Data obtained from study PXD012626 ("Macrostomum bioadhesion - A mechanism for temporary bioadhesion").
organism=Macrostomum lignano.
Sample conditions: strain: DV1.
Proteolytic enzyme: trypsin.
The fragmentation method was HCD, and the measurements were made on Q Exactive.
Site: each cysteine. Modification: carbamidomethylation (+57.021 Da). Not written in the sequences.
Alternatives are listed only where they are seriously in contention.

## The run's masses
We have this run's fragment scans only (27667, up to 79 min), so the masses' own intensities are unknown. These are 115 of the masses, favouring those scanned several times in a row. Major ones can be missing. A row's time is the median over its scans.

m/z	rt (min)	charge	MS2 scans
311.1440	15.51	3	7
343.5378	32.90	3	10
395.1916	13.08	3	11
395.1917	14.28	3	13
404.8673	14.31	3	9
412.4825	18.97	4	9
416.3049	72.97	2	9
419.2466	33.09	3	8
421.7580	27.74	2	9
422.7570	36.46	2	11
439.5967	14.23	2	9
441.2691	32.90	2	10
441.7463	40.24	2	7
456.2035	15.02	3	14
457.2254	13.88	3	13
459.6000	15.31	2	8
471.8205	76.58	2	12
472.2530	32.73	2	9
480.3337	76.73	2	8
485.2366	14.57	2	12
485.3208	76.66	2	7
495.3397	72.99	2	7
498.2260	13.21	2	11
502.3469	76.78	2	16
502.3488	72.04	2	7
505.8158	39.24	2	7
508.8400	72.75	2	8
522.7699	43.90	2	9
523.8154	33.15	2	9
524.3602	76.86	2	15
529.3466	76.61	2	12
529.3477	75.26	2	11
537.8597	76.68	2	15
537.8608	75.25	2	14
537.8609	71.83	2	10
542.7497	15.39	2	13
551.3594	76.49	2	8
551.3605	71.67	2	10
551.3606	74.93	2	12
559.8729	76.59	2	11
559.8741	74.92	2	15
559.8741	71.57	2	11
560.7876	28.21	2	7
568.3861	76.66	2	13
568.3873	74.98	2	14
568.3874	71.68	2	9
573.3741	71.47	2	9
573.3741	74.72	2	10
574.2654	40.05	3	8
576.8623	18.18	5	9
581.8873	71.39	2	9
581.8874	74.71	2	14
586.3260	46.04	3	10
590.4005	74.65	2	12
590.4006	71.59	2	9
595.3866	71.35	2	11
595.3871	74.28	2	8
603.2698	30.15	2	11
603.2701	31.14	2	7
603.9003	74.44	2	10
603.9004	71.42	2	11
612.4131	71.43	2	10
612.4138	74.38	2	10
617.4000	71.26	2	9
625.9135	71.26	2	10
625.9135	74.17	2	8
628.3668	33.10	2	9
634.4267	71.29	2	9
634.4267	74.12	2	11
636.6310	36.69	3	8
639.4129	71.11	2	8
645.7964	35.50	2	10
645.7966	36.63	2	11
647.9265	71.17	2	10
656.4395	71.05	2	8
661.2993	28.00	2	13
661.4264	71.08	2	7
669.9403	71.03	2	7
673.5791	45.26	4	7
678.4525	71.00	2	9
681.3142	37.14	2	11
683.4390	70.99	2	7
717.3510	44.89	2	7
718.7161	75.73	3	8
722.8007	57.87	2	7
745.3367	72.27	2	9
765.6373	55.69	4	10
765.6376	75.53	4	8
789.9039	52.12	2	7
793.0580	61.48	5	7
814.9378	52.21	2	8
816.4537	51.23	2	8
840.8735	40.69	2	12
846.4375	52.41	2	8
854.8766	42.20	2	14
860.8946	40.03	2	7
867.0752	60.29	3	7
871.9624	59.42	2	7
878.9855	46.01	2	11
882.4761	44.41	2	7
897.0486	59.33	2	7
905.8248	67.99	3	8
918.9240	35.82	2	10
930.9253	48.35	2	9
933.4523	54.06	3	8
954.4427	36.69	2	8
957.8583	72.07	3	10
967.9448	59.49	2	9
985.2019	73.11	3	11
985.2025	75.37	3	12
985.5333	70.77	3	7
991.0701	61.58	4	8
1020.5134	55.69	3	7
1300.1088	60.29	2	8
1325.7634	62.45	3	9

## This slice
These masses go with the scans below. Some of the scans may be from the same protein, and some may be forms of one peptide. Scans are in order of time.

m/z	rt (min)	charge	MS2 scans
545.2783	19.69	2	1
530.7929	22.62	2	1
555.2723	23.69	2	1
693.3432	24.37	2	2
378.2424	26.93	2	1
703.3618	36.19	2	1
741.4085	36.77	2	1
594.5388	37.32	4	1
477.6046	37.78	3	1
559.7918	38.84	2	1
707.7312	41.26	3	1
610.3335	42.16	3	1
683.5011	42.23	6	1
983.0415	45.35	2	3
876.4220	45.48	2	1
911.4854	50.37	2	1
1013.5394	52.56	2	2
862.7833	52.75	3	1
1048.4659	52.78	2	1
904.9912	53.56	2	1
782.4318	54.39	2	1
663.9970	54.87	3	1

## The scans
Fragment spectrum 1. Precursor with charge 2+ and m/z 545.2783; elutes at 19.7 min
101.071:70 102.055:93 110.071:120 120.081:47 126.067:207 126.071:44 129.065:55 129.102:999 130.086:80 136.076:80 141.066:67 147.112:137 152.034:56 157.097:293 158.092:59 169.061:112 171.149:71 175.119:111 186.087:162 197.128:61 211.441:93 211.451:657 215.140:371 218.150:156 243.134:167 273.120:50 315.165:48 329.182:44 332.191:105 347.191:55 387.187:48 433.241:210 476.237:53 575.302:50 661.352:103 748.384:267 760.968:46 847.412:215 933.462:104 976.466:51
Proposed peptide: LEGTNVEEAK
How sure: fairly high, 90%
From: Succinate-CoA ligase subunit beta (BOX15_Mlig015029g4, A0A267G019)
Ions assigned: 147.11 y(1) | 218.15 y(2) | 347.19 y(3) | 476.24 y(4) | 575.30 y(5) | 847.41 y(8) | 976.47 y(9) | 243.13 b(2) | 129.10 y(1)-H2O | 130.09 y(1)-NH3 | 329.18 y(3)-H2O | 387.19 y(7)-NH3(2+) | 215.14 a(2) | 273.12 internal GTN | 315.17 internal TNV | 102.06 Imm-E

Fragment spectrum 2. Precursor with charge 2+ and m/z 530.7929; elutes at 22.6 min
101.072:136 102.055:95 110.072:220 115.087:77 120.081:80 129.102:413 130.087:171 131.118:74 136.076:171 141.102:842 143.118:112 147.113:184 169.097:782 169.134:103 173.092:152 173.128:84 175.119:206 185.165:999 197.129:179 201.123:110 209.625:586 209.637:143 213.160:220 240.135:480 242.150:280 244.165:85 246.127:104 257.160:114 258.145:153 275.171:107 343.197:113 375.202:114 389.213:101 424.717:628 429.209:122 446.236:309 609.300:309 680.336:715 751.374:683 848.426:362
Proposed peptide: LVPAAYGNQK
How sure: high, 99%
From: cysteine--tRNA ligase (BOX15_Mlig001018g12, A0A267GNQ3)
Ions assigned: 147.11 y(1) | 275.17 y(2) | 389.21 y(3) | 446.24 y(4) | 609.30 y(5) | 680.34 y(6) | 751.37 y(7) | 848.43 y(8) | 424.72 y(8)(2+) | 213.16 b(2) | 129.10 y(1)-H2O | 130.09 y(1)-NH3 | 257.16 y(2)-H2O | 258.15 y(2)-NH3 | 429.21 y(4)-NH3 | 185.17 a(2) | 141.10 internal PA-CO | 169.10 internal PA | 169.13 internal VP-CO | 197.13 internal VP | 240.14 internal PAA | 101.07 Imm-Q | 136.08 Imm-Y

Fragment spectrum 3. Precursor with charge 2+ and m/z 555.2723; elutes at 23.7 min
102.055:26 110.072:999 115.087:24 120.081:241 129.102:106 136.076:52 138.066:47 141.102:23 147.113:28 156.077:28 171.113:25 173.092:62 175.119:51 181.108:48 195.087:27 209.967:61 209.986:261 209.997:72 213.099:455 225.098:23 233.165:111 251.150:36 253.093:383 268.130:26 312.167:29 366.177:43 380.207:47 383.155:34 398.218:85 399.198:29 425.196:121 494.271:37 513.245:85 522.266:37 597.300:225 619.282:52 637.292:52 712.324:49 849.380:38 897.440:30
Proposed peptide: FLHDPTSVHG
How sure: high, 99%
From: Methanethiol oxidase (A0A1I8HDK9)
Ions assigned: 213.10 y(2) | 312.17 y(3) | 399.20 y(4) | 597.30 y(6) | 712.32 y(7) | 849.38 y(8) | 425.20 y(8)(2+) | 398.22 b(3) | 513.25 b(4) | 897.44 b(8) | 195.09 y(2)-H2O | 380.21 b(3)-H2O | 233.17 a(2) | 225.10 internal HD-CO | 251.15 internal LH | 253.09 internal HD | 366.18 internal LHD | 522.27 internal PTSVH | 110.07 Imm-H | 120.08 Imm-F

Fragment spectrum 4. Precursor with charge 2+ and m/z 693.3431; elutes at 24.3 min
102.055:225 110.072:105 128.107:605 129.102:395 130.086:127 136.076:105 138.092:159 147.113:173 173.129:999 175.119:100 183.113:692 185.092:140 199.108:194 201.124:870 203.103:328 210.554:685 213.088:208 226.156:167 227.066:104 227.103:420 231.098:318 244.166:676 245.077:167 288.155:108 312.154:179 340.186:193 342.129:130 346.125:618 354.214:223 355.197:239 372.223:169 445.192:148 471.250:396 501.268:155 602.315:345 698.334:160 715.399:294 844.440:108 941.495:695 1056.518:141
Proposed peptide: VTEDPELTEQPK
How sure: high, 99%
From: Methanethiol oxidase (A0A1I8HDK9)
Ions assigned: 147.11 y(1) | 244.17 y(2) | 372.22 y(3) | 501.27 y(4) | 602.32 y(5) | 715.40 y(6) | 844.44 y(7) | 941.50 y(8) | 471.25 y(8)(2+) | 1056.52 y(9) | 201.12 b(2) | 445.19 b(4) | 129.10 y(1)-H2O | 130.09 y(1)-NH3 | 226.16 y(2)-H2O | 354.21 y(3)-H2O | 355.20 y(3)-NH3 | 183.11 b(2)-H2O | 312.15 b(3)-H2O | 173.13 a(2) | 185.09 internal DP-CO | 199.11 internal PE-CO | 203.10 internal TE-CO | 213.09 internal DP | 227.07 internal ED-H2O | 227.10 internal PE | 231.10 internal TE | 245.08 internal ED | 340.19 internal PEL | 342.13 internal EDP | 346.13 internal TED | 698.33 internal PELTEQ | 102.06 Imm-E

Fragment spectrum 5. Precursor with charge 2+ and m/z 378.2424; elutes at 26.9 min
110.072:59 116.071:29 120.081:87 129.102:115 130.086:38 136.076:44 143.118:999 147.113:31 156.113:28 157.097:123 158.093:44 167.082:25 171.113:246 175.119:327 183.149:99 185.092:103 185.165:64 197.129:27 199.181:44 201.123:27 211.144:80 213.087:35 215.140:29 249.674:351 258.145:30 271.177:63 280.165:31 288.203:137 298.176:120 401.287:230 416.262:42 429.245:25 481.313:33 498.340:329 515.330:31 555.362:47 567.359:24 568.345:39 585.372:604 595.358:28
Proposed peptide: AVSPLIR
How sure: medium, 75%
From: ATP synthase F(0) complex subunit e, mitochondrial (BOX15_Mlig030367g1, A0A267ED44), if the peptide is right
Ions assigned: 175.12 y(1) | 288.20 y(2) | 401.29 y(3) | 498.34 y(4) | 249.67 y(4)(2+) | 585.37 y(5) | 171.11 b(2) | 258.15 b(3) | 158.09 y(1)-NH3 | 271.18 y(2)-NH3 | 481.31 y(4)-NH3 | 567.36 y(5)-H2O | 568.35 y(5)-NH3 | 143.12 a(2) | 157.10 internal SP-CO | 167.08 internal SP-H2O | 183.15 internal PL-CO | 185.09 internal SP | 211.14 internal PL | 280.17 internal SPL-H2O | 298.18 internal SPL

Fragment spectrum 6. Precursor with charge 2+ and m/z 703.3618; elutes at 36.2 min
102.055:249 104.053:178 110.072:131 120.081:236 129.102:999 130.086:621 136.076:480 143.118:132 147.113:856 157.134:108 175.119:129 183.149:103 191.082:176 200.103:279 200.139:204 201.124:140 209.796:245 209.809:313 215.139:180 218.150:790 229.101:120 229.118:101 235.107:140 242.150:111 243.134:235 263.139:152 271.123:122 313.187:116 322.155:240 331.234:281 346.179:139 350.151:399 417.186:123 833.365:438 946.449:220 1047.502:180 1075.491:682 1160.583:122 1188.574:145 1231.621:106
Proposed peptide: MRGEVEMLELAK
How sure: fairly high, 90%
From: ATP synthase F(0) complex subunit e, mitochondrial (BOX15_Mlig030367g1, A0A267ED44)
Ions assigned: 147.11 y(1) | 218.15 y(2) | 331.23 y(3) | 833.37 b(7) | 417.19 b(7)(2+) | 946.45 b(8) | 1075.49 b(9) | 1188.57 b(10) | 129.10 y(1)-H2O | 130.09 y(1)-NH3 | 200.14 y(2)-H2O | 201.12 y(2)-NH3 | 271.12 b(2)-NH3 | 1047.50 a(9) | 1160.58 a(10) | 215.14 internal LE-CO | 229.12 internal EV | 243.13 internal LE | 102.06 Imm-E | 104.05 Imm-M

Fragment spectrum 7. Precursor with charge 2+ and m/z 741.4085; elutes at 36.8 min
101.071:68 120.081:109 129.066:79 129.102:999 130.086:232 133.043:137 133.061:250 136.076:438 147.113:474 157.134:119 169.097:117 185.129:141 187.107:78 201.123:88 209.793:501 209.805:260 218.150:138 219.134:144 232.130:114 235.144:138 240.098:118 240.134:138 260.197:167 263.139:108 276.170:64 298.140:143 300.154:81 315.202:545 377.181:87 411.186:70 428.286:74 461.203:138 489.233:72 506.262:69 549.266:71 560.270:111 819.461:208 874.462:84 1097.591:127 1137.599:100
Proposed peptide: LADSFKPAEYVIK as its M+1 isotope
How sure: medium, 80%
From: Succinate-CoA ligase subunit beta (BOX15_Mlig015029g4, A0A267G019), if the peptide is right
Ions assigned: 147.11 y(1) | 260.20 y(2) | 819.46 y(7) | 185.13 b(2) | 300.15 b(3) | 129.10 y(1)-H2O | 130.09 y(1)-NH3 | 157.13 a(2) | 298.14 internal PAE | 461.20 internal PAEY | 560.27 internal PAEYV | 120.08 Imm-F | 136.08 Imm-Y

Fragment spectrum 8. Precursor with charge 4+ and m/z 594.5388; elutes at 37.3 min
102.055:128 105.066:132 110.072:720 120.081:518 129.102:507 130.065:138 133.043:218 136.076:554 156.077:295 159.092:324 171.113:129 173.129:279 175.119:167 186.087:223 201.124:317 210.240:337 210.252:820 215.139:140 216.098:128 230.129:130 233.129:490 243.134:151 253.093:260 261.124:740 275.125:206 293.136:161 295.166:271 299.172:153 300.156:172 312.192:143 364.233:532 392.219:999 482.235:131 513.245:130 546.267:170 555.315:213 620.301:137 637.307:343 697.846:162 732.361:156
Proposed peptide: FLHDPTSVHGFVGCALSGTVHH
How sure: fairly high, 90%
From: Methanethiol oxidase (A0A1I8HDK9)
Ions assigned: 156.08 y(1) | 293.14 y(2) | 637.31 y(6) | 513.25 b(4) | 546.27 b(10)(2+) | 697.85 b(13)(2+) | 275.13 y(2)-H2O | 110.07 Imm-H | 120.08 Imm-F | 133.04 Imm-C(cam)

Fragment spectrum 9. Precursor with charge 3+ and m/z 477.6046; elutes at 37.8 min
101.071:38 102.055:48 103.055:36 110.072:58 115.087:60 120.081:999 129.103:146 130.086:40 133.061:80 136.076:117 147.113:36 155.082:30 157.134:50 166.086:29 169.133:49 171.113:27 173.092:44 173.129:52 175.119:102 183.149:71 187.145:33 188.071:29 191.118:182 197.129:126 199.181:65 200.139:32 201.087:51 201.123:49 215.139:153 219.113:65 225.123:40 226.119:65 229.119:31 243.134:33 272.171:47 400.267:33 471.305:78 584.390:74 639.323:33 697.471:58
Proposed peptide: FAELDSALLAKPR
How sure: high, 99%
From: Uncharacterized protein (BOX15_Mlig002151g3, A0A267GAU4)
Ions assigned: 175.12 y(1) | 272.17 y(2) | 400.27 y(3) | 471.31 y(4) | 584.39 y(5) | 697.47 y(6) | 219.11 b(2) | 191.12 a(2) | 173.09 internal AE-CO | 200.14 internal AK | 201.09 internal AE | 201.12 internal LD-CO | 215.14 internal EL-CO | 225.12 internal EL-H2O | 229.12 internal LD | 243.13 internal EL | 102.06 Imm-E | 120.08 Imm-F

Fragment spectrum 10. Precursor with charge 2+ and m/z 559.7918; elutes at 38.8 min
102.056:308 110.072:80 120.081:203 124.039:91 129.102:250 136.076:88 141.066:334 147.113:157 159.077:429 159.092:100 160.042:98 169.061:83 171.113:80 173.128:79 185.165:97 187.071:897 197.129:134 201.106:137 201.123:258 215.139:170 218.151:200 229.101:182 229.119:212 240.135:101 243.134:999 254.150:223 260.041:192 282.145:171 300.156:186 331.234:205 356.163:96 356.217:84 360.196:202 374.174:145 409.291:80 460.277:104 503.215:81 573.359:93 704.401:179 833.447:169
Against scan 6, the neutral mass is about 287.14 Da lighter. Recurring here: scan 6's y(1), y(2) and y(3).
Proposed peptide: GEVEMLELAK
How sure: high, 99%
From: ATP synthase F(0) complex subunit e, mitochondrial (BOX15_Mlig030367g1, A0A267ED44)
Ions assigned: 147.11 y(1) | 218.15 y(2) | 331.23 y(3) | 460.28 y(4) | 573.36 y(5) | 704.40 y(6) | 833.45 y(7) | 187.07 b(2) | 129.10 y(1)-H2O | 201.12 y(2)-NH3 | 169.06 b(2)-H2O | 159.08 a(2) | 356.16 internal EML-H2O | 356.22 internal LEL | 374.17 internal EML | 503.22 internal EMLE | 102.06 Imm-E

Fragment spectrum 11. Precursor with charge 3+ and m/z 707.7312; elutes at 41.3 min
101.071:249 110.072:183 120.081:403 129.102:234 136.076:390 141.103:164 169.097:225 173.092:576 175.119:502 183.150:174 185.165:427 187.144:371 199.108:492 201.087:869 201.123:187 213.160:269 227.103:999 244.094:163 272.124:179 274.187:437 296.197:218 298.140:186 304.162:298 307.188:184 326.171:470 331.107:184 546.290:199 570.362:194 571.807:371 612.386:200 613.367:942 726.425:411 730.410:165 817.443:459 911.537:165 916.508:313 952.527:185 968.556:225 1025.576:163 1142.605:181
Proposed peptide: RLQTINLADQGGQIPLEVR
How sure: fairly high, 90%
From: Methanethiol oxidase (A0A1I8HDK9)
Ions assigned: 175.12 y(1) | 274.19 y(2) | 613.37 y(5) | 307.19 y(5)(2+) | 911.54 y(8) | 968.56 y(9) | 612.39 b(5) | 726.43 b(6) | 1025.58 b(9) | 101.07 Imm-Q
Apparently also in the isolation window: AEAPEVSAILEER (2+), giving 201.09 b(2) | 272.12 b(3) | 304.16 y(2) | 546.29 y(4) | 730.41 y(6) | 817.44 y(7) | 916.51 y(8) | 1142.61 y(10)

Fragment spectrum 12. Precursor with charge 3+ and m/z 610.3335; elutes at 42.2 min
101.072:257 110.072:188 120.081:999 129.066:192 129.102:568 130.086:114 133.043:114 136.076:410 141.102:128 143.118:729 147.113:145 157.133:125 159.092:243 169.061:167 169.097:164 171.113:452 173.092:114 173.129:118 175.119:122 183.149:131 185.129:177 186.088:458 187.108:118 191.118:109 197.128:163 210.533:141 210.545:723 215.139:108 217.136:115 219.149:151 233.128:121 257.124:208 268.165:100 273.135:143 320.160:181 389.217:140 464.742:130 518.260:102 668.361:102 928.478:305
Proposed peptide: VAGQLTAFLPYKETYK
How sure: fairly high, 90%
From: FAS1 domain-containing protein (A0A1I8JED0)
Ions assigned: 147.11 y(1) | 668.36 y(5) | 928.48 y(7) | 464.74 y(7)(2+) | 171.11 b(2) | 129.10 y(1)-H2O | 130.09 y(1)-NH3 | 143.12 a(2) | 257.12 internal AGQ | 320.16 internal TAF | 389.22 internal PYK | 518.26 internal PYKE | 101.07 Imm-Q | 120.08 Imm-F | 136.08 Imm-Y

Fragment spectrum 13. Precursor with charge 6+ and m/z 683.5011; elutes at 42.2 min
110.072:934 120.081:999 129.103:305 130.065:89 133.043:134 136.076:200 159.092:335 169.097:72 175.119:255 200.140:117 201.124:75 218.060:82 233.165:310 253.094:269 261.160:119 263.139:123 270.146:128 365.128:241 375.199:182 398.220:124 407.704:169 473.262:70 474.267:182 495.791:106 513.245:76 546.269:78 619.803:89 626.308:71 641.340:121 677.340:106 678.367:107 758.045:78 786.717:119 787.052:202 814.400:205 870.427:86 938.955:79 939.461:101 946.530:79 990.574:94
Proposed peptide: FLHDPTSVHGFVGCALSGTVHHFYRPEGSDKWVAER
How sure: fairly high, 90%
From: Methanethiol oxidase (A0A1I8HDK9)
Ions assigned: 175.12 y(1) | 375.20 y(3) | 474.27 y(4) | 870.43 y(14)(2+) | 938.96 y(15)(2+) | 626.31 y(15)(3+) | 786.72 y(20)(3+) | 261.16 b(2) | 398.22 b(3) | 513.25 b(4) | 546.27 b(10)(2+) | 619.80 b(11)(2+) | 233.17 a(2) | 201.12 internal LS | 218.06 internal GC | 253.09 internal HD | 110.07 Imm-H | 120.08 Imm-F | 133.04 Imm-C(cam) | 136.08 Imm-Y | 159.09 Imm-W | 787.05 y(20)(3+)+i | 939.46 y(15)(2+)+i

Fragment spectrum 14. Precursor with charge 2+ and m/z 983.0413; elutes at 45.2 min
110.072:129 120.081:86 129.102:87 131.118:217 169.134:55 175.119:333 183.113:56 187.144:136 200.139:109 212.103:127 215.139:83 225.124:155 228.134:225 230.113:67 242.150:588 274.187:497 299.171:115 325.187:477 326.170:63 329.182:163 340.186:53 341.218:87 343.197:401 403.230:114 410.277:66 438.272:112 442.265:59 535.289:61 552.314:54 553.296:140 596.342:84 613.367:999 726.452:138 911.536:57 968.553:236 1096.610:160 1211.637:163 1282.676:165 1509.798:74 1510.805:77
Against scan 11, the neutral mass is about 156.10 Da lighter. Shared peaks include scan 11's y(1), y(2), y(5), y(8) and y(9).
Proposed peptide: LQTINLADQGGQIPLEVR
How sure: high, 99%
From: Methanethiol oxidase (A0A1I8HDK9)
Ions assigned: 175.12 y(1) | 274.19 y(2) | 403.23 y(3) | 613.37 y(5) | 726.45 y(6) | 911.54 y(8) | 968.55 y(9) | 1096.61 y(10) | 1211.64 y(11) | 1282.68 y(12) | 1509.80 y(14) | 242.15 b(2) | 343.20 b(3) | 596.34 y(5)-NH3 | 225.12 b(2)-NH3 | 325.19 b(3)-H2O | 326.17 b(3)-NH3 | 438.27 b(4)-H2O | 552.31 b(5)-H2O | 553.30 b(5)-NH3 | 187.14 internal TI-CO | 200.14 internal IN-CO | 212.10 internal QT-H2O | 215.14 internal TI | 228.13 internal IN | 230.11 internal QT | 299.17 internal NLA | 329.18 internal TIN | 340.19 internal PLE | 341.22 internal INL | 442.27 internal TINL | 1510.81 y(14)+i

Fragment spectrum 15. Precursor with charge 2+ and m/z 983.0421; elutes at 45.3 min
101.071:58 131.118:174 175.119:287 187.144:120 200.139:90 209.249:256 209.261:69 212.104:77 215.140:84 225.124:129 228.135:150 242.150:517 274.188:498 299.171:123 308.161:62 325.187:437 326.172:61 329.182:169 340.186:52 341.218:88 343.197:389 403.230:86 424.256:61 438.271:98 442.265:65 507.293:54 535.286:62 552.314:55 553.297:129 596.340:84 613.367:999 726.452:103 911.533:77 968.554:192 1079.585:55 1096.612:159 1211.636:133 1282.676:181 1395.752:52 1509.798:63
Same precursor as scan 14 and at about the same time. Recurring here: scan 14's y(5), y(6), y(8), y(9), y(10), y(11), y(12) and y(14).
Proposed peptide: LQTINLADQGGQIPLEVR
How sure: high, 99%
From: Methanethiol oxidase (A0A1I8HDK9)
Ions assigned: 175.12 y(1) | 274.19 y(2) | 403.23 y(3) | 613.37 y(5) | 726.45 y(6) | 911.53 y(8) | 968.55 y(9) | 1096.61 y(10) | 1211.64 y(11) | 1282.68 y(12) | 1395.75 y(13) | 1509.80 y(14) | 242.15 b(2) | 343.20 b(3) | 596.34 y(5)-NH3 | 1079.59 y(10)-NH3 | 225.12 b(2)-NH3 | 325.19 b(3)-H2O | 326.17 b(3)-NH3 | 438.27 b(4)-H2O | 552.31 b(5)-H2O | 553.30 b(5)-NH3 | 187.14 internal TI-CO | 200.14 internal IN-CO | 215.14 internal TI | 228.14 internal IN | 299.17 internal NLA | 329.18 internal TIN | 340.19 internal PLE | 341.22 internal INL | 442.27 internal TINL | 101.07 Imm-Q

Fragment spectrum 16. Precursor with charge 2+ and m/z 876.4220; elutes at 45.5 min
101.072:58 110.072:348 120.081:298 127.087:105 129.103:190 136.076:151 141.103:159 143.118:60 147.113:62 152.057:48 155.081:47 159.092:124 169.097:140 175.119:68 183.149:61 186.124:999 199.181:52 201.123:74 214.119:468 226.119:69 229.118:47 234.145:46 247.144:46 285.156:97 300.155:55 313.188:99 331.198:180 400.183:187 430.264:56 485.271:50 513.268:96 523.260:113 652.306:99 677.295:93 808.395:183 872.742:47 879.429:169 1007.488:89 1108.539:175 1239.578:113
Proposed peptide: NVADLMTQAGVENFRS
How sure: high, 99%
From: Heat shock factor binding protein 1 (A0A1I8FHN8)
Ions assigned: 523.26 y(4) | 652.31 y(5) | 808.40 y(7) | 879.43 y(8) | 1007.49 y(9) | 1108.54 y(10) | 1239.58 y(11) | 214.12 b(2) | 285.16 b(3) | 400.18 b(4) | 513.27 b(5) | 186.12 a(2) | 485.27 a(5) | 201.12 internal DL-CO | 229.12 internal DL | 300.16 internal ADL | 101.07 Imm-Q | 120.08 Imm-F

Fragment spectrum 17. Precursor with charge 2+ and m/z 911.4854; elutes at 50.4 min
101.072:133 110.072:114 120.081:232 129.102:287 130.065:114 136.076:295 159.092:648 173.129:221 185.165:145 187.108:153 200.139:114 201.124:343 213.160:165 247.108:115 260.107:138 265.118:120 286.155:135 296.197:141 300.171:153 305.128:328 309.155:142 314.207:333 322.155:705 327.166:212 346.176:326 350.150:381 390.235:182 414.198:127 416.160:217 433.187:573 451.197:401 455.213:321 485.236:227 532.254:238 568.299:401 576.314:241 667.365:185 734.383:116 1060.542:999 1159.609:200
Proposed peptide: WYTVLVPTQSAWTAAK
How sure: fairly high, 90%
From: FAS1 domain-containing protein (A0A1I8JED0)
Ions assigned: 390.24 y(4) | 576.31 y(5) | 734.38 y(7) | 1060.54 y(10) | 1159.61 y(11) | 350.15 b(2) | 451.20 b(3) | 129.10 y(1)-H2O | 200.14 y(2)-H2O | 201.12 y(2)-NH3 | 433.19 b(3)-H2O | 532.25 b(4)-H2O | 322.16 a(2) | 185.17 internal VL-CO | 213.16 internal VL | 247.11 internal YT-H2O | 265.12 internal YT | 296.20 internal TVL-H2O | 309.16 internal PTQ-H2O | 314.21 internal TVL | 327.17 internal PTQ | 414.20 internal PTQS | 485.24 internal PTQSA | 101.07 Imm-Q | 136.08 Imm-Y | 159.09 Imm-W

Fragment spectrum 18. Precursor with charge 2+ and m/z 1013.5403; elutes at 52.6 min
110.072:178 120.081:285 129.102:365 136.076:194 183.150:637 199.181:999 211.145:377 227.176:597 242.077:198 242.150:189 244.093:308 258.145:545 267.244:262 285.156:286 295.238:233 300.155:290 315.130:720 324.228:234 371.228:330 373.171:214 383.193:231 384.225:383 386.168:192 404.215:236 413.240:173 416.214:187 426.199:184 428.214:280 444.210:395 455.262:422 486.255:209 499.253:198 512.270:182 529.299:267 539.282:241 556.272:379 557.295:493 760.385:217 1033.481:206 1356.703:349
Proposed peptide: LLADSGLPILSADNLEDAAK
How sure: fairly high, 90%
From: Succinate-CoA ligase subunit beta (BOX15_Mlig015029g4, A0A267G019)
Ions assigned: 404.22 y(4) | 760.39 y(7) | 1033.48 y(10) | 1356.70 y(13) | 227.18 b(2) | 413.24 b(4) | 557.30 b(6) | 129.10 y(1)-H2O | 539.28 b(6)-H2O | 199.18 a(2) | 529.30 a(6) | 258.15 internal SGL | 300.16 internal LAD | 324.23 internal LPI | 373.17 internal DSGL

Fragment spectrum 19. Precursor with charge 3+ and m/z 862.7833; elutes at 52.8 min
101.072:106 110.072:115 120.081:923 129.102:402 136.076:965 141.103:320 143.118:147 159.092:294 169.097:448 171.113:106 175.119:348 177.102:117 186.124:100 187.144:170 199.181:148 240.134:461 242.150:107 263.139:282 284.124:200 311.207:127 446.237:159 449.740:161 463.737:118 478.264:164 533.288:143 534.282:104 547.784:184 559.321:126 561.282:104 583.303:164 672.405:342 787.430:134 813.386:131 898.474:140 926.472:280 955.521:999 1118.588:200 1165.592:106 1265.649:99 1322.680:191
Proposed peptide: LQDREGNLPAAVGFYPADLLAAER
How sure: high, 99%
From: cysteine--tRNA ligase (BOX15_Mlig001018g12, A0A267GNQ3)
Ions assigned: 175.12 y(1) | 446.24 y(4) | 559.32 y(5) | 672.41 y(6) | 787.43 y(7) | 955.52 y(9) | 478.26 y(9)(2+) | 1118.59 y(10) | 1265.65 y(11) | 1322.68 y(12) | 242.15 b(2) | 813.39 b(7) | 926.47 b(8) | 463.74 b(8)(2+) | 547.78 b(10)(2+) | 1165.59 b(11) | 583.30 b(11)(2+) | 898.47 a(8) | 141.10 internal PA-CO | 143.12 internal AV-CO | 169.10 internal PA | 171.11 internal AV | 240.13 internal PAA | 284.12 internal PAD | 101.07 Imm-Q | 120.08 Imm-F | 136.08 Imm-Y

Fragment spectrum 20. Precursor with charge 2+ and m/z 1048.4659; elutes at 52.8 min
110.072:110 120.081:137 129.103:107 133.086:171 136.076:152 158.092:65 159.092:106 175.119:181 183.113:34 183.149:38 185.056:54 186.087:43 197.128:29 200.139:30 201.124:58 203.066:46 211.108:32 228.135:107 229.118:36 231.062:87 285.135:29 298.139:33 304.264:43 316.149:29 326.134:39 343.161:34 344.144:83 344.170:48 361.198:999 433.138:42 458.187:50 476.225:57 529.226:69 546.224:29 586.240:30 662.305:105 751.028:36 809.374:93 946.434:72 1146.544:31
Proposed peptide: DDLNAGGYGSSLHFWDWR
How sure: high, 99%
From: Methanethiol oxidase (A0A1I8HDK9)
Ions assigned: 175.12 y(1) | 361.20 y(2) | 476.23 y(3) | 662.31 y(4) | 809.37 y(5) | 946.43 y(6) | 1146.54 y(8) | 231.06 b(2) | 344.14 b(3) | 458.19 b(4) | 529.23 b(5) | 158.09 y(1)-NH3 | 344.17 y(2)-NH3 | 326.13 b(3)-H2O | 203.07 a(2) | 316.15 a(3) | 183.11 internal SL-H2O | 186.09 internal NA | 200.14 internal LN-CO | 201.12 internal SL | 228.14 internal LN | 229.12 internal DL | 285.14 internal HF | 343.16 internal DLN | 586.24 internal HFWD | 110.07 Imm-H | 120.08 Imm-F | 136.08 Imm-Y | 159.09 Imm-W

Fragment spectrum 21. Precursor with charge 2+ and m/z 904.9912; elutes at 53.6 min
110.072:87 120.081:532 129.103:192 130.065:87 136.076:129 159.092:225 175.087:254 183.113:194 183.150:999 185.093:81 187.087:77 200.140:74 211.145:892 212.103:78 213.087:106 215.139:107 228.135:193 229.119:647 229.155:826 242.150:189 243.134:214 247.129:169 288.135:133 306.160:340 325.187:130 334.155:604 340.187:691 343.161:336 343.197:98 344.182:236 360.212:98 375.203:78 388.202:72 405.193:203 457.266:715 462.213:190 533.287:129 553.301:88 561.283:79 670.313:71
Compared with scan 14, this peptide measures about 156.10 Da lighter. The peaks in common include that scan's b(2) and b(3). Shifted by that mass: that scan's y(3) to 247.13 (y(2) here), y(5) to 457.27 (y(4) here).
Proposed peptide: LQTINLADQGGQIPLEV
How sure: fairly high, 90%
From: Methanethiol oxidase (A0A1I8HDK9)
Ions assigned: 247.13 y(2) | 360.21 y(3) | 457.27 y(4) | 242.15 b(2) | 343.20 b(3) | 229.12 y(2)-H2O | 325.19 b(3)-H2O | 553.30 b(5)-NH3 | 340.19 internal PLE

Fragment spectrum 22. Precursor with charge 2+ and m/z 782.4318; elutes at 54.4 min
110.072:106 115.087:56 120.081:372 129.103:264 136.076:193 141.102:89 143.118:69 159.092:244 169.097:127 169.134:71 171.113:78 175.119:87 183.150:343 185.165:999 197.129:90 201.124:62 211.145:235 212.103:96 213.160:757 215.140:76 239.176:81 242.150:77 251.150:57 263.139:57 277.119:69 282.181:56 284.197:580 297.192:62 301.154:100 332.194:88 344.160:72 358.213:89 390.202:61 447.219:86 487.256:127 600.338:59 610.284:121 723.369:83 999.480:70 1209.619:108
Proposed peptide: LVAAPLFELYDNAK
How sure: fairly high, 90%
From: Cleavage and polyadenylation specificity factor subunit 5 (A0A1I8H1U2)
Ions assigned: 332.19 y(3) | 447.22 y(4) | 610.28 y(5) | 723.37 y(6) | 999.48 y(8) | 1209.62 y(10) | 213.16 b(2) | 284.20 b(3) | 129.10 y(1)-H2O | 201.12 y(2)-NH3 | 185.17 a(2) | 141.10 internal AP-CO | 143.12 internal VA-CO | 169.10 internal AP | 171.11 internal VA | 183.15 internal PL-CO | 211.15 internal PL | 242.15 internal VAA | 277.12 internal FE | 282.18 internal APL | 358.21 internal PLF | 390.20 internal LFE | 487.26 internal PLFE | 600.34 internal PLFEL | 120.08 Imm-F | 136.08 Imm-Y

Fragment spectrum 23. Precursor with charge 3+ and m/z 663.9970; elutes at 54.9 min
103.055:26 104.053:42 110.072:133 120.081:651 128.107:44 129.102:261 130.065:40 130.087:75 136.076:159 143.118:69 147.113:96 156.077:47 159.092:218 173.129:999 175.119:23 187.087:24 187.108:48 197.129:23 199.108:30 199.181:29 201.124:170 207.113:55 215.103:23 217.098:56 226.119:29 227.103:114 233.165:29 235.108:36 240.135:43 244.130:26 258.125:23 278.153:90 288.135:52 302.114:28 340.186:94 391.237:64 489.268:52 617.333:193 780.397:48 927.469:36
Proposed peptide: SLFSAWDKQFYPELMK
How sure: fairly high, 90%
From: Methanethiol oxidase (A0A1I8HDK9)
Ions assigned: 147.11 y(1) | 278.15 y(2) | 391.24 y(3) | 617.33 y(5) | 780.40 y(6) | 927.47 y(7) | 201.12 b(2) | 129.10 y(1)-H2O | 130.09 y(1)-NH3 | 173.13 a(2) | 199.11 internal PE-CO | 207.11 internal FS-CO | 217.10 internal FS-H2O | 227.10 internal PE | 235.11 internal FS | 244.13 internal DK | 258.13 internal AW | 302.11 internal WD | 340.19 internal PEL | 104.05 Imm-M | 120.08 Imm-F | 136.08 Imm-Y | 159.09 Imm-W

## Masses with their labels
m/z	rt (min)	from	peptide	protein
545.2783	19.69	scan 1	LEGTNVEEAK	Succinate-CoA ligase subunit beta (A0A267G019)
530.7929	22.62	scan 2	LVPAAYGNQK	cysteine--tRNA ligase (A0A267GNQ3)
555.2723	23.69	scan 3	FLHDPTSVHG	Methanethiol oxidase (A0A1I8HDK9)
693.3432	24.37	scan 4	VTEDPELTEQPK	Methanethiol oxidase (A0A1I8HDK9)
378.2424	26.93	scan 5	AVSPLIR (uncertain)	ATP synthase F(0) complex subunit e, mitochondrial (A0A267ED44), if the peptide is right
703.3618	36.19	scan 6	MRGEVEMLELAK	ATP synthase F(0) complex subunit e, mitochondrial (A0A267ED44)
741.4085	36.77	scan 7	LADSFKPAEYVIK as its M+1 isotope (uncertain)	Succinate-CoA ligase subunit beta (A0A267G019), if the peptide is right
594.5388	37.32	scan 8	FLHDPTSVHGFVGCALSGTVHH	Methanethiol oxidase (A0A1I8HDK9)
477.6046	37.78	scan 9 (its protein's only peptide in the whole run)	FAELDSALLAKPR	Uncharacterized protein (A0A267GAU4) (rests on one peptide)
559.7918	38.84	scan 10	GEVEMLELAK	ATP synthase F(0) complex subunit e, mitochondrial (A0A267ED44)
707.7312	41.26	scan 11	RLQTINLADQGGQIPLEVR	Methanethiol oxidase (A0A1I8HDK9)
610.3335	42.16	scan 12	VAGQLTAFLPYKETYK	FAS1 domain-containing protein (A0A1I8JED0)
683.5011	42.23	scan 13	FLHDPTSVHGFVGCALSGTVHHFYRPEGSDKWVAER	Methanethiol oxidase (A0A1I8HDK9)
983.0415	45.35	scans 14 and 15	LQTINLADQGGQIPLEVR	Methanethiol oxidase (A0A1I8HDK9)
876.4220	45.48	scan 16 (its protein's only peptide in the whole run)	NVADLMTQAGVENFRS	Heat shock factor binding protein 1 (A0A1I8FHN8) (rests on one peptide)
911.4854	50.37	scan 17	WYTVLVPTQSAWTAAK	FAS1 domain-containing protein (A0A1I8JED0)
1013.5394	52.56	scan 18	LLADSGLPILSADNLEDAAK	Succinate-CoA ligase subunit beta (A0A267G019)
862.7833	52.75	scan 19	LQDREGNLPAAVGFYPADLLAAER	cysteine--tRNA ligase (A0A267GNQ3)
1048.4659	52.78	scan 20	DDLNAGGYGSSLHFWDWR	Methanethiol oxidase (A0A1I8HDK9)
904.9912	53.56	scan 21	LQTINLADQGGQIPLEV	Methanethiol oxidase (A0A1I8HDK9)
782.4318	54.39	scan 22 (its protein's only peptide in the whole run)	LVAAPLFELYDNAK	Cleavage and polyadenylation specificity factor subunit 5 (A0A1I8H1U2) (rests on one peptide)
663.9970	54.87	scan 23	SLFSAWDKQFYPELMK	Methanethiol oxidase (A0A1I8HDK9)

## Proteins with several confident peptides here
- Scans 1 and 18: 2 peptides of Succinate-CoA ligase subunit beta (BOX15_Mlig015029g4, A0A267G019). These scans cover residues 391-400 and 402-421 of its 428 residues. Scan 7 may belong here too.
- Scans 2 and 19: 2 peptides of cysteine--tRNA ligase (BOX15_Mlig001018g12, A0A267GNQ3). These scans cover residues 304-313 and 716-739 of its 827 residues.
- Scans 3, 4, 8, 11, 13, 14, 15, 20, 21 and 23: 9 peptides of Methanethiol oxidase (A0A1I8HDK9). These scans cover residues 214-231, 235-289, 363-374 and 404-419 of its 474 residues.
- Scans 6 and 10: 2 peptides of ATP synthase F(0) complex subunit e, mitochondrial (BOX15_Mlig030367g1, A0A267ED44). These scans cover residues 87-98 of its 105 residues. Scan 5 may belong here too.
- Scans 12 and 17: 2 peptides of FAS1 domain-containing protein (A0A1I8JED0). These scans cover residues 145-160 and 275-290 of its 828 residues.